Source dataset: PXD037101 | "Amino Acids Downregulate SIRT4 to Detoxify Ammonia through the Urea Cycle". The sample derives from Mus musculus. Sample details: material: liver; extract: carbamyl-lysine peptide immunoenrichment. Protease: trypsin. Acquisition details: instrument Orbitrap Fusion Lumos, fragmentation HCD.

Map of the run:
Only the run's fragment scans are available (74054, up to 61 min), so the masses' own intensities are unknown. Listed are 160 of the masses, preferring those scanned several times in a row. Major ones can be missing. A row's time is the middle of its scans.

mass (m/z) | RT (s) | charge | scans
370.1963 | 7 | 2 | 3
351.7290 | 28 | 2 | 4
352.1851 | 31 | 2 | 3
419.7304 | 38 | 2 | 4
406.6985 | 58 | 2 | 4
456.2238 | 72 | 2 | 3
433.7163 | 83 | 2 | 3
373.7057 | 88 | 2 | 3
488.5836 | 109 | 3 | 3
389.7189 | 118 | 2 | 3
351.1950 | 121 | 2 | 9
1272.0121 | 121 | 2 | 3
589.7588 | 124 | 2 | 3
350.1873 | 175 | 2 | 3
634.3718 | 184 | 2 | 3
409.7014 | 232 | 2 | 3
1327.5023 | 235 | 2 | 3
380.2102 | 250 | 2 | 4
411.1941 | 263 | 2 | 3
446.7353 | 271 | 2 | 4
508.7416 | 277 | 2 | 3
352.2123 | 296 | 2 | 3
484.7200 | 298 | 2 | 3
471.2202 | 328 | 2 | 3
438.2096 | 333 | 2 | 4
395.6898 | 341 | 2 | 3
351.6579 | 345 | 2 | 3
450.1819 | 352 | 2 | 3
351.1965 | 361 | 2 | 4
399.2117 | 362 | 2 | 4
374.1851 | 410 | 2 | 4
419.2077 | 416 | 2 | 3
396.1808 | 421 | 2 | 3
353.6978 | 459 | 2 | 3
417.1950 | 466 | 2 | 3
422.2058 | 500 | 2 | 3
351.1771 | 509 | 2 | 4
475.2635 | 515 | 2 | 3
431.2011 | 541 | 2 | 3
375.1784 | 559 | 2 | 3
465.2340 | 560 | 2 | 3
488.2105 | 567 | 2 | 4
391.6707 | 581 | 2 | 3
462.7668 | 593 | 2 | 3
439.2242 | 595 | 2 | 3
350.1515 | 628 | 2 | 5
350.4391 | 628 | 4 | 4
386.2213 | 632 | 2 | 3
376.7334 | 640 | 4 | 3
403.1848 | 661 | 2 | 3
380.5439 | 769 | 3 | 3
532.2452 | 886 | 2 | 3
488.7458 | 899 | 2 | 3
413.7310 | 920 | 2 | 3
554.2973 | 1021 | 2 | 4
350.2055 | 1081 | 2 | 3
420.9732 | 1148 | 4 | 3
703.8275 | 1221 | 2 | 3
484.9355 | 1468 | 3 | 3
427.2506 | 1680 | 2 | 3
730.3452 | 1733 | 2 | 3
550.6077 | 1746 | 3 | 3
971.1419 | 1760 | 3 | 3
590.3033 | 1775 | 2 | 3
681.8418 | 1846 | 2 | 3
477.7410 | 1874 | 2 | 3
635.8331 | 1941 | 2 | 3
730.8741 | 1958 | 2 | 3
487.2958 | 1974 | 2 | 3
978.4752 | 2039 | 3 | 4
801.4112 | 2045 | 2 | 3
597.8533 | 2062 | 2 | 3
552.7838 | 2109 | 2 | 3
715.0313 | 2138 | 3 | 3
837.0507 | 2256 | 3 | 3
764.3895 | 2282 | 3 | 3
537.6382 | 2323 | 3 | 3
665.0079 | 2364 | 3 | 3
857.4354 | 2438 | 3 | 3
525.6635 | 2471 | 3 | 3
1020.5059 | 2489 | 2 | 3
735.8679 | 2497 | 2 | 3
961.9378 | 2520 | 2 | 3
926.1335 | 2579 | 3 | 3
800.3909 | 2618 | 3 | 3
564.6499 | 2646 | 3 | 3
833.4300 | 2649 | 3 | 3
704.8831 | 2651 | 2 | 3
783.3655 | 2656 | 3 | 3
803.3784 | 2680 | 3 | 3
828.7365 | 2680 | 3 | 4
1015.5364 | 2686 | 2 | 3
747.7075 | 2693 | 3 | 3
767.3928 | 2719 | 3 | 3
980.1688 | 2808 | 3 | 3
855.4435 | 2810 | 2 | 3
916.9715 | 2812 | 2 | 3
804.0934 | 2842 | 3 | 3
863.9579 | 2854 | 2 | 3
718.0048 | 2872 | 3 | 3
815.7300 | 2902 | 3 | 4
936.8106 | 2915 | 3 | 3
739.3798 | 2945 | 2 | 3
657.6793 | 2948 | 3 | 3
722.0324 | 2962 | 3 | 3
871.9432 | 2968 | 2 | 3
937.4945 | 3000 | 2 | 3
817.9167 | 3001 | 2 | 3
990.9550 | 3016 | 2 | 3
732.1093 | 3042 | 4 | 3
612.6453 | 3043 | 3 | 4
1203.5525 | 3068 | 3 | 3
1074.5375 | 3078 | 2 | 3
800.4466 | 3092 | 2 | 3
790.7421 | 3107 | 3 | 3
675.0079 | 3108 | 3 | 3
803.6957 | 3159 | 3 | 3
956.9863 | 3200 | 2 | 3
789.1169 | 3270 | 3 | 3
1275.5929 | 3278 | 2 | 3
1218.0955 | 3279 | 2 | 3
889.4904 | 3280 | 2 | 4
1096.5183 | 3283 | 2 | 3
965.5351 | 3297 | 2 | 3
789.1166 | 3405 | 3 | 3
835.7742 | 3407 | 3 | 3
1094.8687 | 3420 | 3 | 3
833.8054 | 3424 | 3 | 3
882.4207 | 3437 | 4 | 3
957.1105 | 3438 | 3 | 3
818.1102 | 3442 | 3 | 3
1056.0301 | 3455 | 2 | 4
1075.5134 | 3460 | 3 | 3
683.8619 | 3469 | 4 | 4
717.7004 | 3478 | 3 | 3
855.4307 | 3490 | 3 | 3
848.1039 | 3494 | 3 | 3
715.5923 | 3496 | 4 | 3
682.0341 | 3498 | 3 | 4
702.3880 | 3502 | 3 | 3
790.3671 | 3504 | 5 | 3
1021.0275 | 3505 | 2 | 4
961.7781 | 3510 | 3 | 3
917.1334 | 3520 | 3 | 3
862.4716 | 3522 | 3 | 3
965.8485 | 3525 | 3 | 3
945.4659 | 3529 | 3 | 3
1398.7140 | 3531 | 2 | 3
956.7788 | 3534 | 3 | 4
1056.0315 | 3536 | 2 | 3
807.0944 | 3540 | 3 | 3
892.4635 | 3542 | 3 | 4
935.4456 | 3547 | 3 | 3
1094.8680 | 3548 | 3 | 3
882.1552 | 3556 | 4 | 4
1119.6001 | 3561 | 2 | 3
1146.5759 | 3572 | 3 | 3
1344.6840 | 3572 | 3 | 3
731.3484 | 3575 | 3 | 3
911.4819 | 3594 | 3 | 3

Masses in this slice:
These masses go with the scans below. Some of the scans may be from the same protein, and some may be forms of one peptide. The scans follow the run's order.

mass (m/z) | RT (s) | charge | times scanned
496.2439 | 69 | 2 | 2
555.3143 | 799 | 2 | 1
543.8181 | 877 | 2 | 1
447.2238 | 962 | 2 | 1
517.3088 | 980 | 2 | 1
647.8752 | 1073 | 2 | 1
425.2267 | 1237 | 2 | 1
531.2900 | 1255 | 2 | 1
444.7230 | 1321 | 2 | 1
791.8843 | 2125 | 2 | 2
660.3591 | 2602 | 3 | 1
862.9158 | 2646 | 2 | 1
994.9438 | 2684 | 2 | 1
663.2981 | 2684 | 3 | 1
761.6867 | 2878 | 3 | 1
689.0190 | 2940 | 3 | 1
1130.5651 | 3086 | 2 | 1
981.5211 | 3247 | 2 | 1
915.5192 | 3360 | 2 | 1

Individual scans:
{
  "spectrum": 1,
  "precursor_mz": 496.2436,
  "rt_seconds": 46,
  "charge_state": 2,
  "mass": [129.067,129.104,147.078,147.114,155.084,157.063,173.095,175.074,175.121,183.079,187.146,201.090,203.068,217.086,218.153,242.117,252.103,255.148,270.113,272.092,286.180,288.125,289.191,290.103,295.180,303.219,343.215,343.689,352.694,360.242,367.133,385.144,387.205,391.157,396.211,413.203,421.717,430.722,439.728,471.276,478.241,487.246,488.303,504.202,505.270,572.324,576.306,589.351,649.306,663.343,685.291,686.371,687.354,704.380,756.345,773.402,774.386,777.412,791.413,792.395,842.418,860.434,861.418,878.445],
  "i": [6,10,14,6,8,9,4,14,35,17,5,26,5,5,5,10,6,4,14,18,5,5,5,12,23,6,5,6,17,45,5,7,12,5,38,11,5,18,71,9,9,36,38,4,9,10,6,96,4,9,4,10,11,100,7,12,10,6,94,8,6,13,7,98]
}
Top hit: (+42.01)-ASSDTQGKR
P(correct): 0.99
Not ruled out: n/a
Fragment assignments: 147.078 = internal-SS-CO; 157.063 = internal-SS-H2O; 173.095 = a2; 175.074 = internal-SS; 175.121 = y1; 183.079 = b2-H2O; 201.090 = b2; 203.068 = internal-SD; 217.086 = internal-DT; 270.113 = b3-H2O; 272.092 = internal-SSD-H2O; 288.125 = b3; 290.103 = internal-SSD; 295.180 = y5(2+); 303.219 = y2; 343.215 = y3-NH3; 343.689 = y6-H2O(2+); 352.694 = y6(2+); 360.242 = y3; 385.144 = b4-H2O; 387.205 = y7-H2O(2+); 396.211 = y7(2+); 430.722 = y8-H2O(2+); 439.728 = y8(2+); 471.276 = y4-NH3; 487.246 = prec-H2O(2+); 488.303 = y4; 504.202 = b5; 572.324 = y5-NH3; 589.351 = y5; 686.371 = y6-H2O; 687.354 = y6-NH3; 704.380 = y6; 773.402 = y7-H2O; 774.386 = y7-NH3; 791.413 = y7; 860.434 = y8-H2O; 861.418 = y8-NH3; 878.445 = y8

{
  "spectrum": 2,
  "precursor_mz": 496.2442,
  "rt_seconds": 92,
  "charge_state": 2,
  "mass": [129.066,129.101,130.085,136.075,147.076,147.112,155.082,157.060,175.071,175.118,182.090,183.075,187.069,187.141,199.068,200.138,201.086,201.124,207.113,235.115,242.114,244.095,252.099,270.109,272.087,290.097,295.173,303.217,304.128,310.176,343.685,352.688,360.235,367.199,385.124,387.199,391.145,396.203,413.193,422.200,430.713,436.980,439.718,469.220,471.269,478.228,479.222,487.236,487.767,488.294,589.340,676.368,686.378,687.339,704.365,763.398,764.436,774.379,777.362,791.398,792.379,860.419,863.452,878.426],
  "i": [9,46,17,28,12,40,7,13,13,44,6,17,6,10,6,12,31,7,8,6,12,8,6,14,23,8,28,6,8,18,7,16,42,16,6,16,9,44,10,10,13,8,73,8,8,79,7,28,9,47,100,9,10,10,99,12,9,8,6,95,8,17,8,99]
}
The same precursor as scan 1. The peaks in common include that scan's y5, y5(2+), y6, y6(2+), y7, y7(2+), y8 and y8(2+).
Top hit: (+42.01)-ASSDTQGKR
P(correct): 0.99
Not ruled out: n/a
Fragment assignments: 147.076 = internal-SS-CO; 157.060 = internal-SS-H2O; 175.071 = internal-SS; 175.118 = y1; 183.075 = b2-H2O; 201.086 = b2; 270.109 = b3-H2O; 272.087 = internal-SSD-H2O; 290.097 = internal-SSD; 295.173 = y5(2+); 303.217 = y2; 343.685 = y6-H2O(2+); 352.688 = y6(2+); 360.235 = y3; 387.199 = y7-H2O(2+); 391.145 = internal-SSDT; 396.203 = y7(2+); 430.713 = y8-H2O(2+); 439.718 = y8(2+); 471.269 = y4-NH3; 487.236 = prec-H2O(2+); 488.294 = y4; 589.340 = y5; 687.339 = y6-NH3; 704.365 = y6; 774.379 = y7-NH3; 791.398 = y7; 860.419 = y8-H2O; 878.426 = y8

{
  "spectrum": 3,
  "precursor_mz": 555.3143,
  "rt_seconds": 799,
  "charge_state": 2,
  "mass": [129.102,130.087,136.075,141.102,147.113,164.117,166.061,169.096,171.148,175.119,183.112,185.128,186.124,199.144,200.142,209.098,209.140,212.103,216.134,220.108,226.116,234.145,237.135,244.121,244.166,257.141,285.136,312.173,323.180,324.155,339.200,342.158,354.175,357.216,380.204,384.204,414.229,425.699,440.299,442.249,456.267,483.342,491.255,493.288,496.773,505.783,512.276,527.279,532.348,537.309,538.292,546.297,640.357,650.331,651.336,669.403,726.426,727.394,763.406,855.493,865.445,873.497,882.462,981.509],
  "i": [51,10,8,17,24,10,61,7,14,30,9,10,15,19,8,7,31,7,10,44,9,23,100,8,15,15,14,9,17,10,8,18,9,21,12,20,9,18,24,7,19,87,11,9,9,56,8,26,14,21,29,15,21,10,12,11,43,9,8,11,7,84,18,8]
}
Top hit: VHFGHK(+57.02)LSK
P(correct): 0.75
Not ruled out: anything else (0.25)
Fragment assignments: 129.102 = y1-H2O; 130.087 = y1-NH3; 147.113 = y1; 209.140 = a2; 216.134 = y2-H2O; 234.145 = y2; 237.135 = b2; 342.158 = internal-HFG; 380.204 = internal-GHK(+57.02); 384.204 = b3; 493.288 = internal-GHK(+57.02)L; 496.773 = y8-H2O(2+); 505.783 = y8(2+); 532.348 = y4; 669.403 = y5; 726.426 = y6; 763.406 = b6; 855.493 = y7-H2O; 873.497 = y7

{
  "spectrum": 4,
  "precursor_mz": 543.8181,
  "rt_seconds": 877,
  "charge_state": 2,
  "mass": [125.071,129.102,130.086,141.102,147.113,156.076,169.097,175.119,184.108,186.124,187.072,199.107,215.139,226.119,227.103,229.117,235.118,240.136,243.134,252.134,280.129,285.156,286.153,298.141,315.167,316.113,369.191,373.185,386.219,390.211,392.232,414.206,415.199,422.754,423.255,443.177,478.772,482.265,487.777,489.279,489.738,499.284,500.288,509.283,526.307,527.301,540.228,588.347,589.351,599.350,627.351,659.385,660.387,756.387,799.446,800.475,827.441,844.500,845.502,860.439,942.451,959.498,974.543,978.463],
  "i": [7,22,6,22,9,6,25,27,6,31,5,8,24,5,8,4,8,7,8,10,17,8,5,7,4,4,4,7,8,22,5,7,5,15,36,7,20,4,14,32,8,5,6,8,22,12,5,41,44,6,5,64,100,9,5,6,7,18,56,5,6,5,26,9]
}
Top hit: IEK(+57.02)AVVSQR
P(correct): 0.90
Not ruled out: n/a
Fragment assignments: 175.119 = y1; 215.139 = a2; 243.134 = b2; 286.153 = y2-NH3; 315.167 = internal-VSQ; 373.185 = y3-NH3; 390.211 = y3; 422.754 = y7(2+); 482.265 = b4-NH3; 489.279 = y4; 499.284 = b4; 588.347 = y5; 659.385 = y6; 844.500 = y7

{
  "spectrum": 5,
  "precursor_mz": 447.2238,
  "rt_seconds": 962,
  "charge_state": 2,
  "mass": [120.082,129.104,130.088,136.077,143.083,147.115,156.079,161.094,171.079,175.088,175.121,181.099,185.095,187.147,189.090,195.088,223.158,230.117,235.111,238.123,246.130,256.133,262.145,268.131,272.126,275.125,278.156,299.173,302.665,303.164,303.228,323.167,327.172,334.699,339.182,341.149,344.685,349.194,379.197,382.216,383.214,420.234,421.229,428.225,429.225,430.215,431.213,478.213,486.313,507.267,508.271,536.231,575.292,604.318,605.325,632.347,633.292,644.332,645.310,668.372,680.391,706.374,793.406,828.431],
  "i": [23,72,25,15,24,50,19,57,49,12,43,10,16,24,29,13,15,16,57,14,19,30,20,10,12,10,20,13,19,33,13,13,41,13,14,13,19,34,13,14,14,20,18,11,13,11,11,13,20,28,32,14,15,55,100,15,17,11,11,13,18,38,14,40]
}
Top hit: TSTPSAAMK
P(correct): 0.99
Not ruled out: n/a
Fragment assignments: 129.104 = y1-H2O; 130.088 = y1-NH3; 147.115 = y1; 161.094 = a2; 171.079 = b2-H2O; 189.090 = b2; 230.117 = internal-SAA; 238.123 = internal-PSA-H2O; 256.133 = internal-PSA; 262.145 = a3; 272.126 = b3-H2O; 278.156 = y2; 302.665 = y6(2+); 327.172 = internal-PSAA; 349.194 = y3; 420.234 = y4; 507.267 = y5; 604.318 = y6

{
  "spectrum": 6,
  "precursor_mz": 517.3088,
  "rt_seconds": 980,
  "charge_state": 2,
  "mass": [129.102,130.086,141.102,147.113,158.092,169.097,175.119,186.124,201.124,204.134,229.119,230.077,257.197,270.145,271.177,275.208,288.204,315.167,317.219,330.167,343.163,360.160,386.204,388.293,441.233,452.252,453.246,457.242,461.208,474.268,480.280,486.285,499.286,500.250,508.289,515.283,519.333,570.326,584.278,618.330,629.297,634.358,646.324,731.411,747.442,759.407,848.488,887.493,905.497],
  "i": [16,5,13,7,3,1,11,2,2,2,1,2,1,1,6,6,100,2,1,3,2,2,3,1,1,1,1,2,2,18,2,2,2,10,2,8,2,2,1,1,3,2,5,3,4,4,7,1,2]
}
Top hit: K(+57.02)TLDMIKK
P(correct): 0.75
Not ruled out: (+57.02)-KTLDMIKK (0.10)
The site of the modification is ambiguous.
Fragment assignments (best match): 129.102 = y1-H2O; 130.086 = y1-NH3; 147.113 = y1; 257.197 = y2-H2O; 270.145 = b2-NH3; 275.208 = y2; 330.167 = internal-TLD; 360.160 = internal-LDM; 388.293 = y3; 461.208 = internal-TLDM; 515.283 = b4; 519.333 = y4; 618.330 = a5; 629.297 = b5-NH3; 634.358 = y5; 646.324 = b5; 731.411 = a6; 747.442 = y6; 759.407 = b6; 848.488 = y7

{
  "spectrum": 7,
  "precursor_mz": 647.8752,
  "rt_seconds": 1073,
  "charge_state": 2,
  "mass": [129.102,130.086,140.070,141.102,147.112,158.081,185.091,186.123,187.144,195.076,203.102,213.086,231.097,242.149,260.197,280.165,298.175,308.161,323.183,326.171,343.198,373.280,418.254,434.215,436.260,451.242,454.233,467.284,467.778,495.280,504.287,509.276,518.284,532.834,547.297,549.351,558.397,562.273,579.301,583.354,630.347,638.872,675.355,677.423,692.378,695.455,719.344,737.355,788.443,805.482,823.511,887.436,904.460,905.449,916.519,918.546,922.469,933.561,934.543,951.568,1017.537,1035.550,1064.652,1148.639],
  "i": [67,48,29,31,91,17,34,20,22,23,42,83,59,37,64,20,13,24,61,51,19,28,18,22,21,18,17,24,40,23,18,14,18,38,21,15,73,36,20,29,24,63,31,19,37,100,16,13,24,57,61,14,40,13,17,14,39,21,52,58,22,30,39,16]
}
Top hit: ETLQQHK(+57.02)LLK
P(correct): 0.90
Not ruled out: n/a
Fragment assignments: 129.102 = y1-H2O; 130.086 = y1-NH3; 147.112 = y1; 203.102 = a2; 213.086 = b2-H2O; 231.097 = b2; 242.149 = internal-LQ; 260.197 = y2; 323.183 = internal-HK(+57.02); 326.171 = b3-H2O; 343.198 = internal-TLQ; 373.280 = y3; 451.242 = internal-QHK(+57.02); 454.233 = b4-H2O; 467.778 = y7-NH3(2+); 509.276 = b8-H2O(2+); 518.284 = b8(2+); 532.834 = y8(2+); 549.351 = internal-HK(+57.02)LL; 558.397 = y4; 579.301 = internal-QQHK(+57.02); 583.354 = y9(2+); 638.872 = prec-H2O(2+); 695.455 = y5; 719.344 = b6-H2O; 737.355 = b6; 823.511 = y6; 904.460 = b7-H2O; 905.449 = b7-NH3; 922.469 = b7; 934.543 = y7-NH3; 951.568 = y7; 1017.537 = b8-H2O; 1035.550 = b8; 1064.652 = y8; 1148.639 = b9

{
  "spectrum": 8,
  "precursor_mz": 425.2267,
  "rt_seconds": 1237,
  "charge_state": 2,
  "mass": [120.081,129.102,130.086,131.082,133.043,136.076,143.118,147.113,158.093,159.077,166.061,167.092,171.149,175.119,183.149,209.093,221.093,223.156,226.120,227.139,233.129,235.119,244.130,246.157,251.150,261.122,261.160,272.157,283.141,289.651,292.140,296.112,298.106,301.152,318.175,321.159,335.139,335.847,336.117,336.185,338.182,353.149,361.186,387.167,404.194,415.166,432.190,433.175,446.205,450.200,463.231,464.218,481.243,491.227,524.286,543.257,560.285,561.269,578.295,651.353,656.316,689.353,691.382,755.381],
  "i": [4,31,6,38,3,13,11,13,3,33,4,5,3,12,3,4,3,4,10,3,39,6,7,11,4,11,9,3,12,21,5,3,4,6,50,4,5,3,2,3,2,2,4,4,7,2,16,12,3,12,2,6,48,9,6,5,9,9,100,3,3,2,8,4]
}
Top hit: SAIPYGNK
P(correct): 0.99
Not ruled out: n/a
Fragment assignments: 129.102 = y1-H2O; 130.086 = y1-NH3; 131.082 = a2; 136.076 = immonium Y; 147.113 = y1; 159.077 = b2; 221.093 = internal-YG; 233.129 = internal-PY-CO; 244.130 = y2-NH3; 261.122 = internal-PY; 261.160 = y2; 272.157 = b3; 289.651 = y5(2+); 301.152 = y3-NH3; 318.175 = y3; 432.190 = internal-PYGN; 463.231 = y4-H2O; 464.218 = y4-NH3; 481.243 = y4; 561.269 = y5-NH3; 578.295 = y5; 691.382 = y6

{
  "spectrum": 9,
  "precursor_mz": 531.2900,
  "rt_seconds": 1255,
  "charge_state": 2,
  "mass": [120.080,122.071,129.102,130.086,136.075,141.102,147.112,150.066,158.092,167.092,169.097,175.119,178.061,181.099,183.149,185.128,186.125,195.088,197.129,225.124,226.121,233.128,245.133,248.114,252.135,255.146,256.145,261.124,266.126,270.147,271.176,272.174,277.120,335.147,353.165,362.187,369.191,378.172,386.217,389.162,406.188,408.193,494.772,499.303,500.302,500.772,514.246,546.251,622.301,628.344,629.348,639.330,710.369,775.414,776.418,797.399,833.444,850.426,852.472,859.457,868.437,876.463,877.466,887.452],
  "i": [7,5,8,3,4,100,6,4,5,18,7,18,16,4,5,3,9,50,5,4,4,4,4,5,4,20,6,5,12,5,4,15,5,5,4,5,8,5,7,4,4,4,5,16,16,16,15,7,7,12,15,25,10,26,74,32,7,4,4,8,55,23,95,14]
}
Top hit: K(+57.02)TFEINPR
P(correct): 0.75
Not ruled out: (+57.02)-KTFEINPR (0.15)
The site of the modification is ambiguous.
Fragment assignments (best match): 120.080 = immonium F; 158.092 = y1-NH3; 175.119 = y1; 255.146 = y2-NH3; 270.147 = b2-NH3; 272.174 = y2; 369.191 = y3-NH3; 386.217 = y3; 499.303 = y4; 628.344 = y5; 775.414 = y6; 876.463 = y7

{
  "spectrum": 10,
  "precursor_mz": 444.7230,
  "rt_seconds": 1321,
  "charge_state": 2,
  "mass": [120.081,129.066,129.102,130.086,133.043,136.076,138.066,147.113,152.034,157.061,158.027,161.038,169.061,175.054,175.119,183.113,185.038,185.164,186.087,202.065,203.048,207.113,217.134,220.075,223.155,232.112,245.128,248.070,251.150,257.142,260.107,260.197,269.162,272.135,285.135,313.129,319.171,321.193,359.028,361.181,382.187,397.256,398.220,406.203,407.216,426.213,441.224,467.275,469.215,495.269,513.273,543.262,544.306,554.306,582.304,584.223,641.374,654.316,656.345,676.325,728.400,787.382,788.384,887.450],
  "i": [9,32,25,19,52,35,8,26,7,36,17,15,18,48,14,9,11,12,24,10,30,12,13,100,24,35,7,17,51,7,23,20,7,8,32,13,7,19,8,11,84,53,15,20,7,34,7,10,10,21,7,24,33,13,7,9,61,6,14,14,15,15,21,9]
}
Top hit: C(+57.02)SPFHLK
P(correct): 0.98
Not ruled out: n/a
Fragment assignments: 120.081 = immonium F; 129.102 = y1-H2O; 130.086 = y1-NH3; 133.043 = a1; 147.113 = y1; 220.075 = a2; 248.070 = b2; 260.197 = y2; 321.193 = y5(2+); 382.187 = internal-PFH; 397.256 = y3; 398.220 = internal-FHL; 495.269 = internal-PFHL; 641.374 = y5; 728.400 = y6

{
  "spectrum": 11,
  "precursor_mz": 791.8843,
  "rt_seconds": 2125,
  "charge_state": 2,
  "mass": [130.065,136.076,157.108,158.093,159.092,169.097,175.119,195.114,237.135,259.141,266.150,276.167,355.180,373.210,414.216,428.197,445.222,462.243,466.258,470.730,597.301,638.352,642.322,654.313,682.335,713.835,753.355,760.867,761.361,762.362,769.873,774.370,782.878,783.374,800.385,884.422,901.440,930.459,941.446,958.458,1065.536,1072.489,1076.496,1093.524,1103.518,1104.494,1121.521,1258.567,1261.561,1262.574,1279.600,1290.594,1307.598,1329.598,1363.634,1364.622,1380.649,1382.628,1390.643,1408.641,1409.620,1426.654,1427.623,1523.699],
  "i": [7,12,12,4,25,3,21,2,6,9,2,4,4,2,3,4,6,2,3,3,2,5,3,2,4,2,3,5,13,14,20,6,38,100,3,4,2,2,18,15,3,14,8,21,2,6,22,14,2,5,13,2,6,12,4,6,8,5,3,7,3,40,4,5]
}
Top hit: RPAWMGTTGYWTR
P(correct): 0.99
Not ruled out: n/a
Fragment assignments: 136.076 = immonium Y; 157.108 = y1-H2O; 158.093 = y1-NH3; 159.092 = immonium W; 169.097 = internal-PA; 175.119 = y1; 237.135 = b2-NH3; 259.141 = y2-NH3; 276.167 = y2; 445.222 = y3-NH3; 462.243 = y3; 470.730 = b9-H2O(2+); 642.322 = b5; 654.313 = b11(2+); 682.335 = y5; 713.835 = y12(2+); 782.878 = prec-H2O(2+); 783.374 = y6; 800.385 = b7; 884.422 = y7; 901.440 = b8; 930.459 = a9; 941.446 = y8; 958.458 = b9; 1072.489 = y9; 1093.524 = a10; 1103.518 = b10-H2O; 1104.494 = b10-NH3; 1121.521 = b10; 1258.567 = y10; 1279.600 = a11; 1290.594 = b11-NH3; 1307.598 = b11; 1329.598 = y11; 1380.649 = a12; 1390.643 = b12-H2O; 1408.641 = b12; 1409.620 = y12-NH3; 1426.654 = y12

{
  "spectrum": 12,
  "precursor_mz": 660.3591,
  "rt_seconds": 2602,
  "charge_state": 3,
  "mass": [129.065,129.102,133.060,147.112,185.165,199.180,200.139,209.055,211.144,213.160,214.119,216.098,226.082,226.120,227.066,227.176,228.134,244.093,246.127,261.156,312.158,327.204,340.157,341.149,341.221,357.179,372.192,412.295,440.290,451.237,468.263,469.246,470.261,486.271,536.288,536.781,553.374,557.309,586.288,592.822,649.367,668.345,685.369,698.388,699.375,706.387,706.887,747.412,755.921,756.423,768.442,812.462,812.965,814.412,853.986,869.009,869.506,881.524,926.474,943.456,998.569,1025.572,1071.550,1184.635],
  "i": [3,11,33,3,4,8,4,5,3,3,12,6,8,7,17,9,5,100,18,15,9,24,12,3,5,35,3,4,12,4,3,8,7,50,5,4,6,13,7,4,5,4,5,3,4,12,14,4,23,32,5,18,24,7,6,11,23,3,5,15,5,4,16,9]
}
Top hit: C(+57.02)IPEEGVLTVLGPDKVPR
P(correct): 0.60
Not ruled out: anything else (0.40)
Fragment assignments: 246.127 = a2; 768.442 = y7; 881.524 = y8
Probable co-eluting peptide: DQLIVNLLKEEQAPQNK/3 at m/z 660.70, with 147.112 = y1; 244.093 = b2; 261.156 = y2; 357.179 = b3; 470.261 = b4; 486.271 = y4; 1071.550 = y9

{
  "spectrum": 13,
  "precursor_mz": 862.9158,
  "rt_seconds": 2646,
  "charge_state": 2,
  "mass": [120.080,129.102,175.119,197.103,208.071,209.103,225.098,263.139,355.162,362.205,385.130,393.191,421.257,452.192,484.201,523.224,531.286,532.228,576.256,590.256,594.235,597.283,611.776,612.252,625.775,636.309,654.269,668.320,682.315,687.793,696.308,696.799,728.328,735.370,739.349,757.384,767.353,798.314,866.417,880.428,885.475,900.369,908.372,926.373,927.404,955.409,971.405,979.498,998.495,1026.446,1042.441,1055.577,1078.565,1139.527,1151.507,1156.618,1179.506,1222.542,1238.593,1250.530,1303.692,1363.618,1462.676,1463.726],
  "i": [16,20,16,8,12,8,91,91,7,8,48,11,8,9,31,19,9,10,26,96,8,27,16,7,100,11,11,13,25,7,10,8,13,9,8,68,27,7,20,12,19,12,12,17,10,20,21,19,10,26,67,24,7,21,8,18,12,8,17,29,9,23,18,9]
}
Top hit: SHC(+57.02)VLMGDAAHAIVPF
P(correct): 0.99
Not ruled out: n/a
Fragment assignments: 120.080 = immonium F; 197.103 = a2; 209.103 = internal-AH; 225.098 = b2; 263.139 = y2; 362.205 = y3; 385.130 = b3; 421.257 = internal-HAIV; 484.201 = b4; 590.256 = b11(2+); 597.283 = b5; 625.775 = b12(2+); 682.315 = b13(2+); 728.328 = b6; 900.369 = b8; 971.405 = b9; 979.498 = y10-H2O; 1042.441 = b10; 1151.507 = a11; 1179.506 = b11; 1222.542 = a12; 1250.530 = b12; 1363.618 = b13; 1462.676 = b14

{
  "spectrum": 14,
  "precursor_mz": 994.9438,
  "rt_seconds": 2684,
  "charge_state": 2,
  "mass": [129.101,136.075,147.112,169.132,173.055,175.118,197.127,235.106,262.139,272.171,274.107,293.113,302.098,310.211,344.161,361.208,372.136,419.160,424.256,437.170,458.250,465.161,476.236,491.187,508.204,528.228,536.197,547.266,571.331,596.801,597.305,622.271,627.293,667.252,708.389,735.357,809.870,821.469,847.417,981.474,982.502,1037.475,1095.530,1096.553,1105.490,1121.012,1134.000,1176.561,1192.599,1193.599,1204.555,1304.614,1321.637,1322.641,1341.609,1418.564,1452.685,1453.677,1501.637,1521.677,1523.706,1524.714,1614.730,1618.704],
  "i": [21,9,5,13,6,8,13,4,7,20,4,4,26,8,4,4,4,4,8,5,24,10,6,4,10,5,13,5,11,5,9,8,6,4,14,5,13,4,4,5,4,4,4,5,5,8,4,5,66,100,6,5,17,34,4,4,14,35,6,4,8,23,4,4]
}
Top hit: N(+0.98)GEYAMEPNC(+57.02)LHIWPR picked at isotope +1
P(correct): 0.90
Not ruled out: n/a
Fragment assignments: 136.075 = immonium Y; 173.055 = b2; 175.118 = y1; 272.171 = y2; 302.098 = b3; 458.250 = y3; 465.161 = b4; 508.204 = a5; 536.197 = b5; 571.331 = y4; 596.801 = y9(2+); 597.305 = y9(2+) 13C; 622.271 = internal-PNC(+57.02)LH; 708.389 = y5; 735.357 = internal-PNC(+57.02)LHI; 821.469 = y6; 1095.530 = y8; 1192.599 = y9; 1193.599 = y9 13C; 1304.614 = y10-NH3; 1321.637 = y10; 1322.641 = y10 13C; 1452.685 = y11; 1453.677 = y11 13C; 1523.706 = y12; 1524.714 = y12 13C

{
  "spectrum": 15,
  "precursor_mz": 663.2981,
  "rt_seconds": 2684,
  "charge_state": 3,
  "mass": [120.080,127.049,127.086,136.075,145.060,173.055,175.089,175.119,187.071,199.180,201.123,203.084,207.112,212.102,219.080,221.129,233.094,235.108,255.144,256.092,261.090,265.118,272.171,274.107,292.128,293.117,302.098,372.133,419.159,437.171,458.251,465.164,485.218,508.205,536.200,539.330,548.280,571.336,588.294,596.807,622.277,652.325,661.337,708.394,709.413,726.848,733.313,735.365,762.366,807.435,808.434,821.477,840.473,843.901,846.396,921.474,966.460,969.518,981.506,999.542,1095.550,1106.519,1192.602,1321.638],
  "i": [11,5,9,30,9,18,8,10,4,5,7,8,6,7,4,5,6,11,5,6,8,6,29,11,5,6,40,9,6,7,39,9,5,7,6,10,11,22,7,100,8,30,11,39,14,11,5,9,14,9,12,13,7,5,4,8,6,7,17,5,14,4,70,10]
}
Top hit: N(+0.98)GEYAMEPNC(+57.02)LHIWPR
P(correct): 0.98
Not ruled out: n/a
Fragment assignments: 136.075 = immonium Y; 145.060 = a2; 173.055 = b2; 175.089 = internal-AM-CO; 175.119 = y1; 187.071 = internal-GE; 203.084 = internal-AM; 207.112 = internal-YA-CO; 212.102 = internal-PN; 233.094 = internal-ME-CO; 235.108 = internal-YA; 255.144 = y2-NH3; 261.090 = internal-ME; 272.171 = y2; 274.107 = a3; 302.098 = b3; 372.133 = internal-PNC(+57.02); 458.251 = y3; 465.164 = b4; 485.218 = internal-PNC(+57.02)L; 508.205 = a5; 536.200 = b5; 548.280 = y8(2+); 571.336 = y4; 588.294 = y9-NH3(2+); 596.807 = y9(2+); 622.277 = internal-PNC(+57.02)LH; 652.325 = y10-H2O(2+); 708.394 = y5; 726.848 = y11(2+); 735.365 = internal-PNC(+57.02)LHI; 762.366 = y12(2+); 821.477 = y6; 843.901 = y13(2+); 981.506 = y7; 1095.550 = y8; 1192.602 = y9; 1321.638 = y10

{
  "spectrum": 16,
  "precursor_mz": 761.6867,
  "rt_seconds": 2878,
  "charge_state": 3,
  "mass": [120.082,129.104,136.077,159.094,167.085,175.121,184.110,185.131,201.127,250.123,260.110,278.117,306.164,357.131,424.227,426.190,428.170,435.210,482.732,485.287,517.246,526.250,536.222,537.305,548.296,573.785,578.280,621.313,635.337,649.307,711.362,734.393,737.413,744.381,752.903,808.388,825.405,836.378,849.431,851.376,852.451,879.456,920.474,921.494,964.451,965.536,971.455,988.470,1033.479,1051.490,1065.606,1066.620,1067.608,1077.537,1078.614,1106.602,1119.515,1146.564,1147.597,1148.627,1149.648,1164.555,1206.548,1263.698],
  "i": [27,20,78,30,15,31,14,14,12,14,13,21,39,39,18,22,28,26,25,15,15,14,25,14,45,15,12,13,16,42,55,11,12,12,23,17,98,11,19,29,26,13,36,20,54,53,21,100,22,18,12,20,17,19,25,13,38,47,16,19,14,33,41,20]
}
Top hit: IPDDHAISDLSMYNYIEMR
P(correct): 0.99
Not ruled out: n/a
Fragment assignments: 136.077 = immonium Y; 175.121 = y1; 185.131 = internal-AI; 201.127 = internal-IS; 250.123 = internal-YN-CO; 278.117 = internal-YN; 306.164 = y2; 435.210 = y3; 482.732 = b9(2+); 536.222 = internal-PDDHA; 548.296 = y4; 573.785 = b11-H2O(2+); 621.313 = a6; 649.307 = b6; 711.362 = y5; 744.381 = b7-H2O; 808.388 = y6-NH3; 825.405 = y6; 849.431 = b8; 964.451 = b9; 971.455 = y7-NH3; 988.470 = y7; 1077.537 = b10; 1119.515 = y8; 1146.564 = b11-H2O; 1206.548 = y9

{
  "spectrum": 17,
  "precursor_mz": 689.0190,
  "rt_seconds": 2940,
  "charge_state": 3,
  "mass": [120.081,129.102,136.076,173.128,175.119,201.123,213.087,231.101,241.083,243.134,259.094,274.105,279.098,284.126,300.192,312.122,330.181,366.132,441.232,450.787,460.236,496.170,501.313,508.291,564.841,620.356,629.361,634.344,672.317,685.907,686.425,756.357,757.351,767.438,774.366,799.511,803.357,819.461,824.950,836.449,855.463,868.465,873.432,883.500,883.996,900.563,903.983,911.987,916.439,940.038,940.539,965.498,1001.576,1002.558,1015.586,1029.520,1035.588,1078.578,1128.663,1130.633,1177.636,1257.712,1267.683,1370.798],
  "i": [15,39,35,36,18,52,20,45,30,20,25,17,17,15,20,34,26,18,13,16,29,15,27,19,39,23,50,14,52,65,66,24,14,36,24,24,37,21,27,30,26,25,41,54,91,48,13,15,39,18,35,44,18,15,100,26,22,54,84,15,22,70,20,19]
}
Top hit: EEASDYLELDTIK(+57.02)NLVR
P(correct): 0.90
Not ruled out: n/a
Fragment assignments: 136.076 = immonium Y; 175.119 = y1; 231.101 = a2; 241.083 = b2-H2O; 243.134 = internal-LE; 259.094 = b2; 274.105 = internal-ASD; 279.098 = internal-DY; 312.122 = b3-H2O; 366.132 = internal-SDY; 450.787 = y7(2+); 501.313 = y4; 508.291 = y8(2+); 564.841 = y9(2+); 620.356 = y10-H2O(2+); 629.361 = y10(2+); 685.907 = y11(2+); 686.425 = y5; 767.438 = y12(2+); 774.366 = b13-NH3(2+); 799.511 = y6; 824.950 = y13(2+); 868.465 = y14(2+); 900.563 = y7; 903.983 = y15(2+); 1015.586 = y8; 1128.663 = y9; 1257.712 = y10; 1370.798 = y11

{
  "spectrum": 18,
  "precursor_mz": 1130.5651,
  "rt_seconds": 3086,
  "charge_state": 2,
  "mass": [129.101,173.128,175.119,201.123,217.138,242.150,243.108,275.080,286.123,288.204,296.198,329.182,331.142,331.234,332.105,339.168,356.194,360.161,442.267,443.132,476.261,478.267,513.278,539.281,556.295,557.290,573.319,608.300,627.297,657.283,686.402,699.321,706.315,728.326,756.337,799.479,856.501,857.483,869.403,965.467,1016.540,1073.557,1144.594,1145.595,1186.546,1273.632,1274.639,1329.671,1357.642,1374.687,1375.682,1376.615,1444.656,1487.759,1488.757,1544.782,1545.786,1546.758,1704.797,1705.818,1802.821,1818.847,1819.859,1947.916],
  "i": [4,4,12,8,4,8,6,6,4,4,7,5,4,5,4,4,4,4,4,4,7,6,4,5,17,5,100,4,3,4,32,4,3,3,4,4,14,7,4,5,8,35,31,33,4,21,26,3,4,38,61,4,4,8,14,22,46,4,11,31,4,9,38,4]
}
Top hit: LSLQNC(+57.02)GLTEAGC(+57.02)GILPGMLR
P(correct): 0.99
Not ruled out: n/a
Fragment assignments: 173.128 = a2; 175.119 = y1; 201.123 = b2; 242.150 = internal-LQ; 243.108 = internal-QN; 275.080 = internal-NC(+57.02); 286.123 = internal-PGM; 288.204 = y2; 296.198 = b3-H2O; 329.182 = internal-SLQ; 331.142 = internal-C(+57.02)GL; 356.194 = internal-LQN; 442.267 = b4; 476.261 = y4; 539.281 = b5-NH3; 556.295 = y5-NH3; 573.319 = y5; 686.402 = y6; 699.321 = b6-NH3; 756.337 = b7-NH3; 799.479 = y7; 856.501 = y8; 869.403 = b8-NH3; 965.467 = y18-NH3(2+); 1016.540 = y9; 1073.557 = y10; 1144.594 = y11; 1145.595 = y11 13C; 1273.632 = y12; 1274.639 = y12 13C; 1357.642 = y13-NH3; 1374.687 = y13; 1375.682 = y13 13C; 1487.759 = y14; 1488.757 = y14 13C; 1544.782 = y15; 1704.797 = y16; 1818.847 = y17

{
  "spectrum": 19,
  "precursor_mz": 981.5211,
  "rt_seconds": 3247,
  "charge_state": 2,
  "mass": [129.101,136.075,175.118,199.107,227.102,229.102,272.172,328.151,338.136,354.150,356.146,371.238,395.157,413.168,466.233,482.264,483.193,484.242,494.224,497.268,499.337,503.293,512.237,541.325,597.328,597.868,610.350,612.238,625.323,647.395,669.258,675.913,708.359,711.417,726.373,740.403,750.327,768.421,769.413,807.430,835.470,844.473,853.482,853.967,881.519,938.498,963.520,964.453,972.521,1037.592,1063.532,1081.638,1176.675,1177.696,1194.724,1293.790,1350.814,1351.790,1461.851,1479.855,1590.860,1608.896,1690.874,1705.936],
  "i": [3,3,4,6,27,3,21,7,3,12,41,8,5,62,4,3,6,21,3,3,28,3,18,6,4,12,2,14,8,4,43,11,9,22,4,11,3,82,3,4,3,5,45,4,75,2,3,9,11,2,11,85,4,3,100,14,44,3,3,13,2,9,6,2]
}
Top hit: C(+39.99)IPEEGVLTVLGPDKVPR
P(correct): 0.75
Not ruled out: anything else (0.25)
Fragment assignments: 175.118 = y1; 199.107 = internal-PE-CO; 227.102 = internal-PE; 229.102 = a2; 272.172 = y2; 338.136 = internal-PEE-H2O; 354.150 = b3; 356.146 = internal-PEE; 371.238 = y3; 413.168 = internal-PEEG; 483.193 = b4; 499.337 = y4; 512.237 = internal-PEEGV; 541.325 = y10(2+); 597.328 = y5-NH3; 597.868 = y11(2+); 612.238 = b5; 625.323 = internal-PEEGVL; 647.395 = y12(2+); 669.258 = b6; 675.913 = y13(2+); 711.417 = y6; 750.327 = b7-H2O; 844.473 = y16-H2O(2+); 853.482 = y16(2+); 881.519 = y8; 964.453 = b9-H2O; 972.521 = prec-H2O(2+); 1063.532 = b10-H2O; 1081.638 = y10; 1177.696 = y11-NH3; 1194.724 = y11; 1293.790 = y12; 1350.814 = y13; 1461.851 = y14-H2O; 1479.855 = y14; 1608.896 = y15; 1690.874 = b16; 1705.936 = y16

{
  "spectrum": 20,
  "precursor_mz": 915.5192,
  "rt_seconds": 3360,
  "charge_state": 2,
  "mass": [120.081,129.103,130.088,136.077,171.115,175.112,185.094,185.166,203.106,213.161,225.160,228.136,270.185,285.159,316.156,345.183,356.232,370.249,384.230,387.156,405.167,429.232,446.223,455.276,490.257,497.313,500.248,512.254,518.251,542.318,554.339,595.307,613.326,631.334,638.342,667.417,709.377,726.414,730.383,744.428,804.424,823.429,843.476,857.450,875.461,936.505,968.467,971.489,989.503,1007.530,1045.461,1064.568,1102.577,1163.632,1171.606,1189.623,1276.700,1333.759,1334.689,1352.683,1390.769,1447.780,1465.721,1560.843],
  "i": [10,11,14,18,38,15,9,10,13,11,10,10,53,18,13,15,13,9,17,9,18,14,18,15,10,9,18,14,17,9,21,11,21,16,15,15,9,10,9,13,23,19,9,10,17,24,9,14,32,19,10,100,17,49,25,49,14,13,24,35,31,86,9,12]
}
Top hit: VAVIGGGLVGALNAC(+57.02)FLAK
P(correct): 0.99
Not ruled out: n/a
Fragment assignments: 120.081 = immonium F; 129.103 = y1-H2O; 130.088 = y1-NH3; 171.115 = b2; 185.166 = internal-VI-CO; 213.161 = internal-VI; 228.136 = internal-LN; 270.185 = b3; 285.159 = internal-IGGG; 497.313 = b6; 554.339 = b7; 638.342 = y5; 667.417 = b8; 709.377 = y6; 823.429 = y7; 936.505 = y8; 1007.530 = y9; 1064.568 = y10; 1163.632 = y11; 1276.700 = y12; 1333.759 = y13; 1390.769 = y14; 1447.780 = y15; 1560.843 = y16

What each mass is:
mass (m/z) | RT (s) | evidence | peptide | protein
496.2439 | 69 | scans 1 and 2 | (+42.01)-ASSDTQGKR | Kmo
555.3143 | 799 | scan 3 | VHFGHK(+57.02)LSK (uncertain) | Kmo, if the peptide is right
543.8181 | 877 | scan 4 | IEK(+57.02)AVVSQR | Hsp90b1
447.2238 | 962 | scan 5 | TSTPSAAMK | Stard5
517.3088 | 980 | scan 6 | K(+57.02)TLDMIKK (site uncertain) | Hsp90b1
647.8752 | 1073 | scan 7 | ETLQQHK(+57.02)LLK | Hsp90b1
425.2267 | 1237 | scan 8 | SAIPYGNK | Kmo
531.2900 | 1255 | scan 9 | K(+57.02)TFEINPR (site uncertain) | Hsp90b1
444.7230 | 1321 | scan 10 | C(+57.02)SPFHLK | Kmo
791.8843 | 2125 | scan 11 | RPAWMGTTGYWTR | Kmo
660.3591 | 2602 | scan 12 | C(+57.02)IPEEGVLTVLGPDKVPR (uncertain) | Kmo, if the peptide is right
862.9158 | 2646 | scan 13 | SHC(+57.02)VLMGDAAHAIVPF | Kmo
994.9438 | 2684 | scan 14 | N(+0.98)GEYAMEPNC(+57.02)LHIWPR picked at isotope +1 | Kmo
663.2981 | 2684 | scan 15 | N(+0.98)GEYAMEPNC(+57.02)LHIWPR | Kmo
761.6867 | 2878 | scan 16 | IPDDHAISDLSMYNYIEMR | Kmo
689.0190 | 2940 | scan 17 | EEASDYLELDTIK(+57.02)NLVR | Hsp90b1
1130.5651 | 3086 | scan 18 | LSLQNC(+57.02)GLTEAGC(+57.02)GILPGMLR | Rnh1
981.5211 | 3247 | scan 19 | C(+39.99)IPEEGVLTVLGPDKVPR (uncertain) | Kmo, if the peptide is right
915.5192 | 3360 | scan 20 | VAVIGGGLVGALNAC(+57.02)FLAK | Kmo

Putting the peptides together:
- Scans 1, 2, 8, 10, 11, 13, 14, 15, 16 and 20: 8 peptides of Kynurenine 3-monooxygenase (Kmo, Q91WN4). These scans cover residues 2-29, 95-102, 203-218, 290-312, 350-368 and 455-467 of its 479 residues. Scans 3, 12 and 19 may belong here too.
- Scans 4, 6, 7, 9 and 17: 5 peptides of Endoplasmin (Hsp90b1, P08113). These scans cover residues 253-269, 449-458, 467-474, 631-639 and 683-690 of its 802 residues.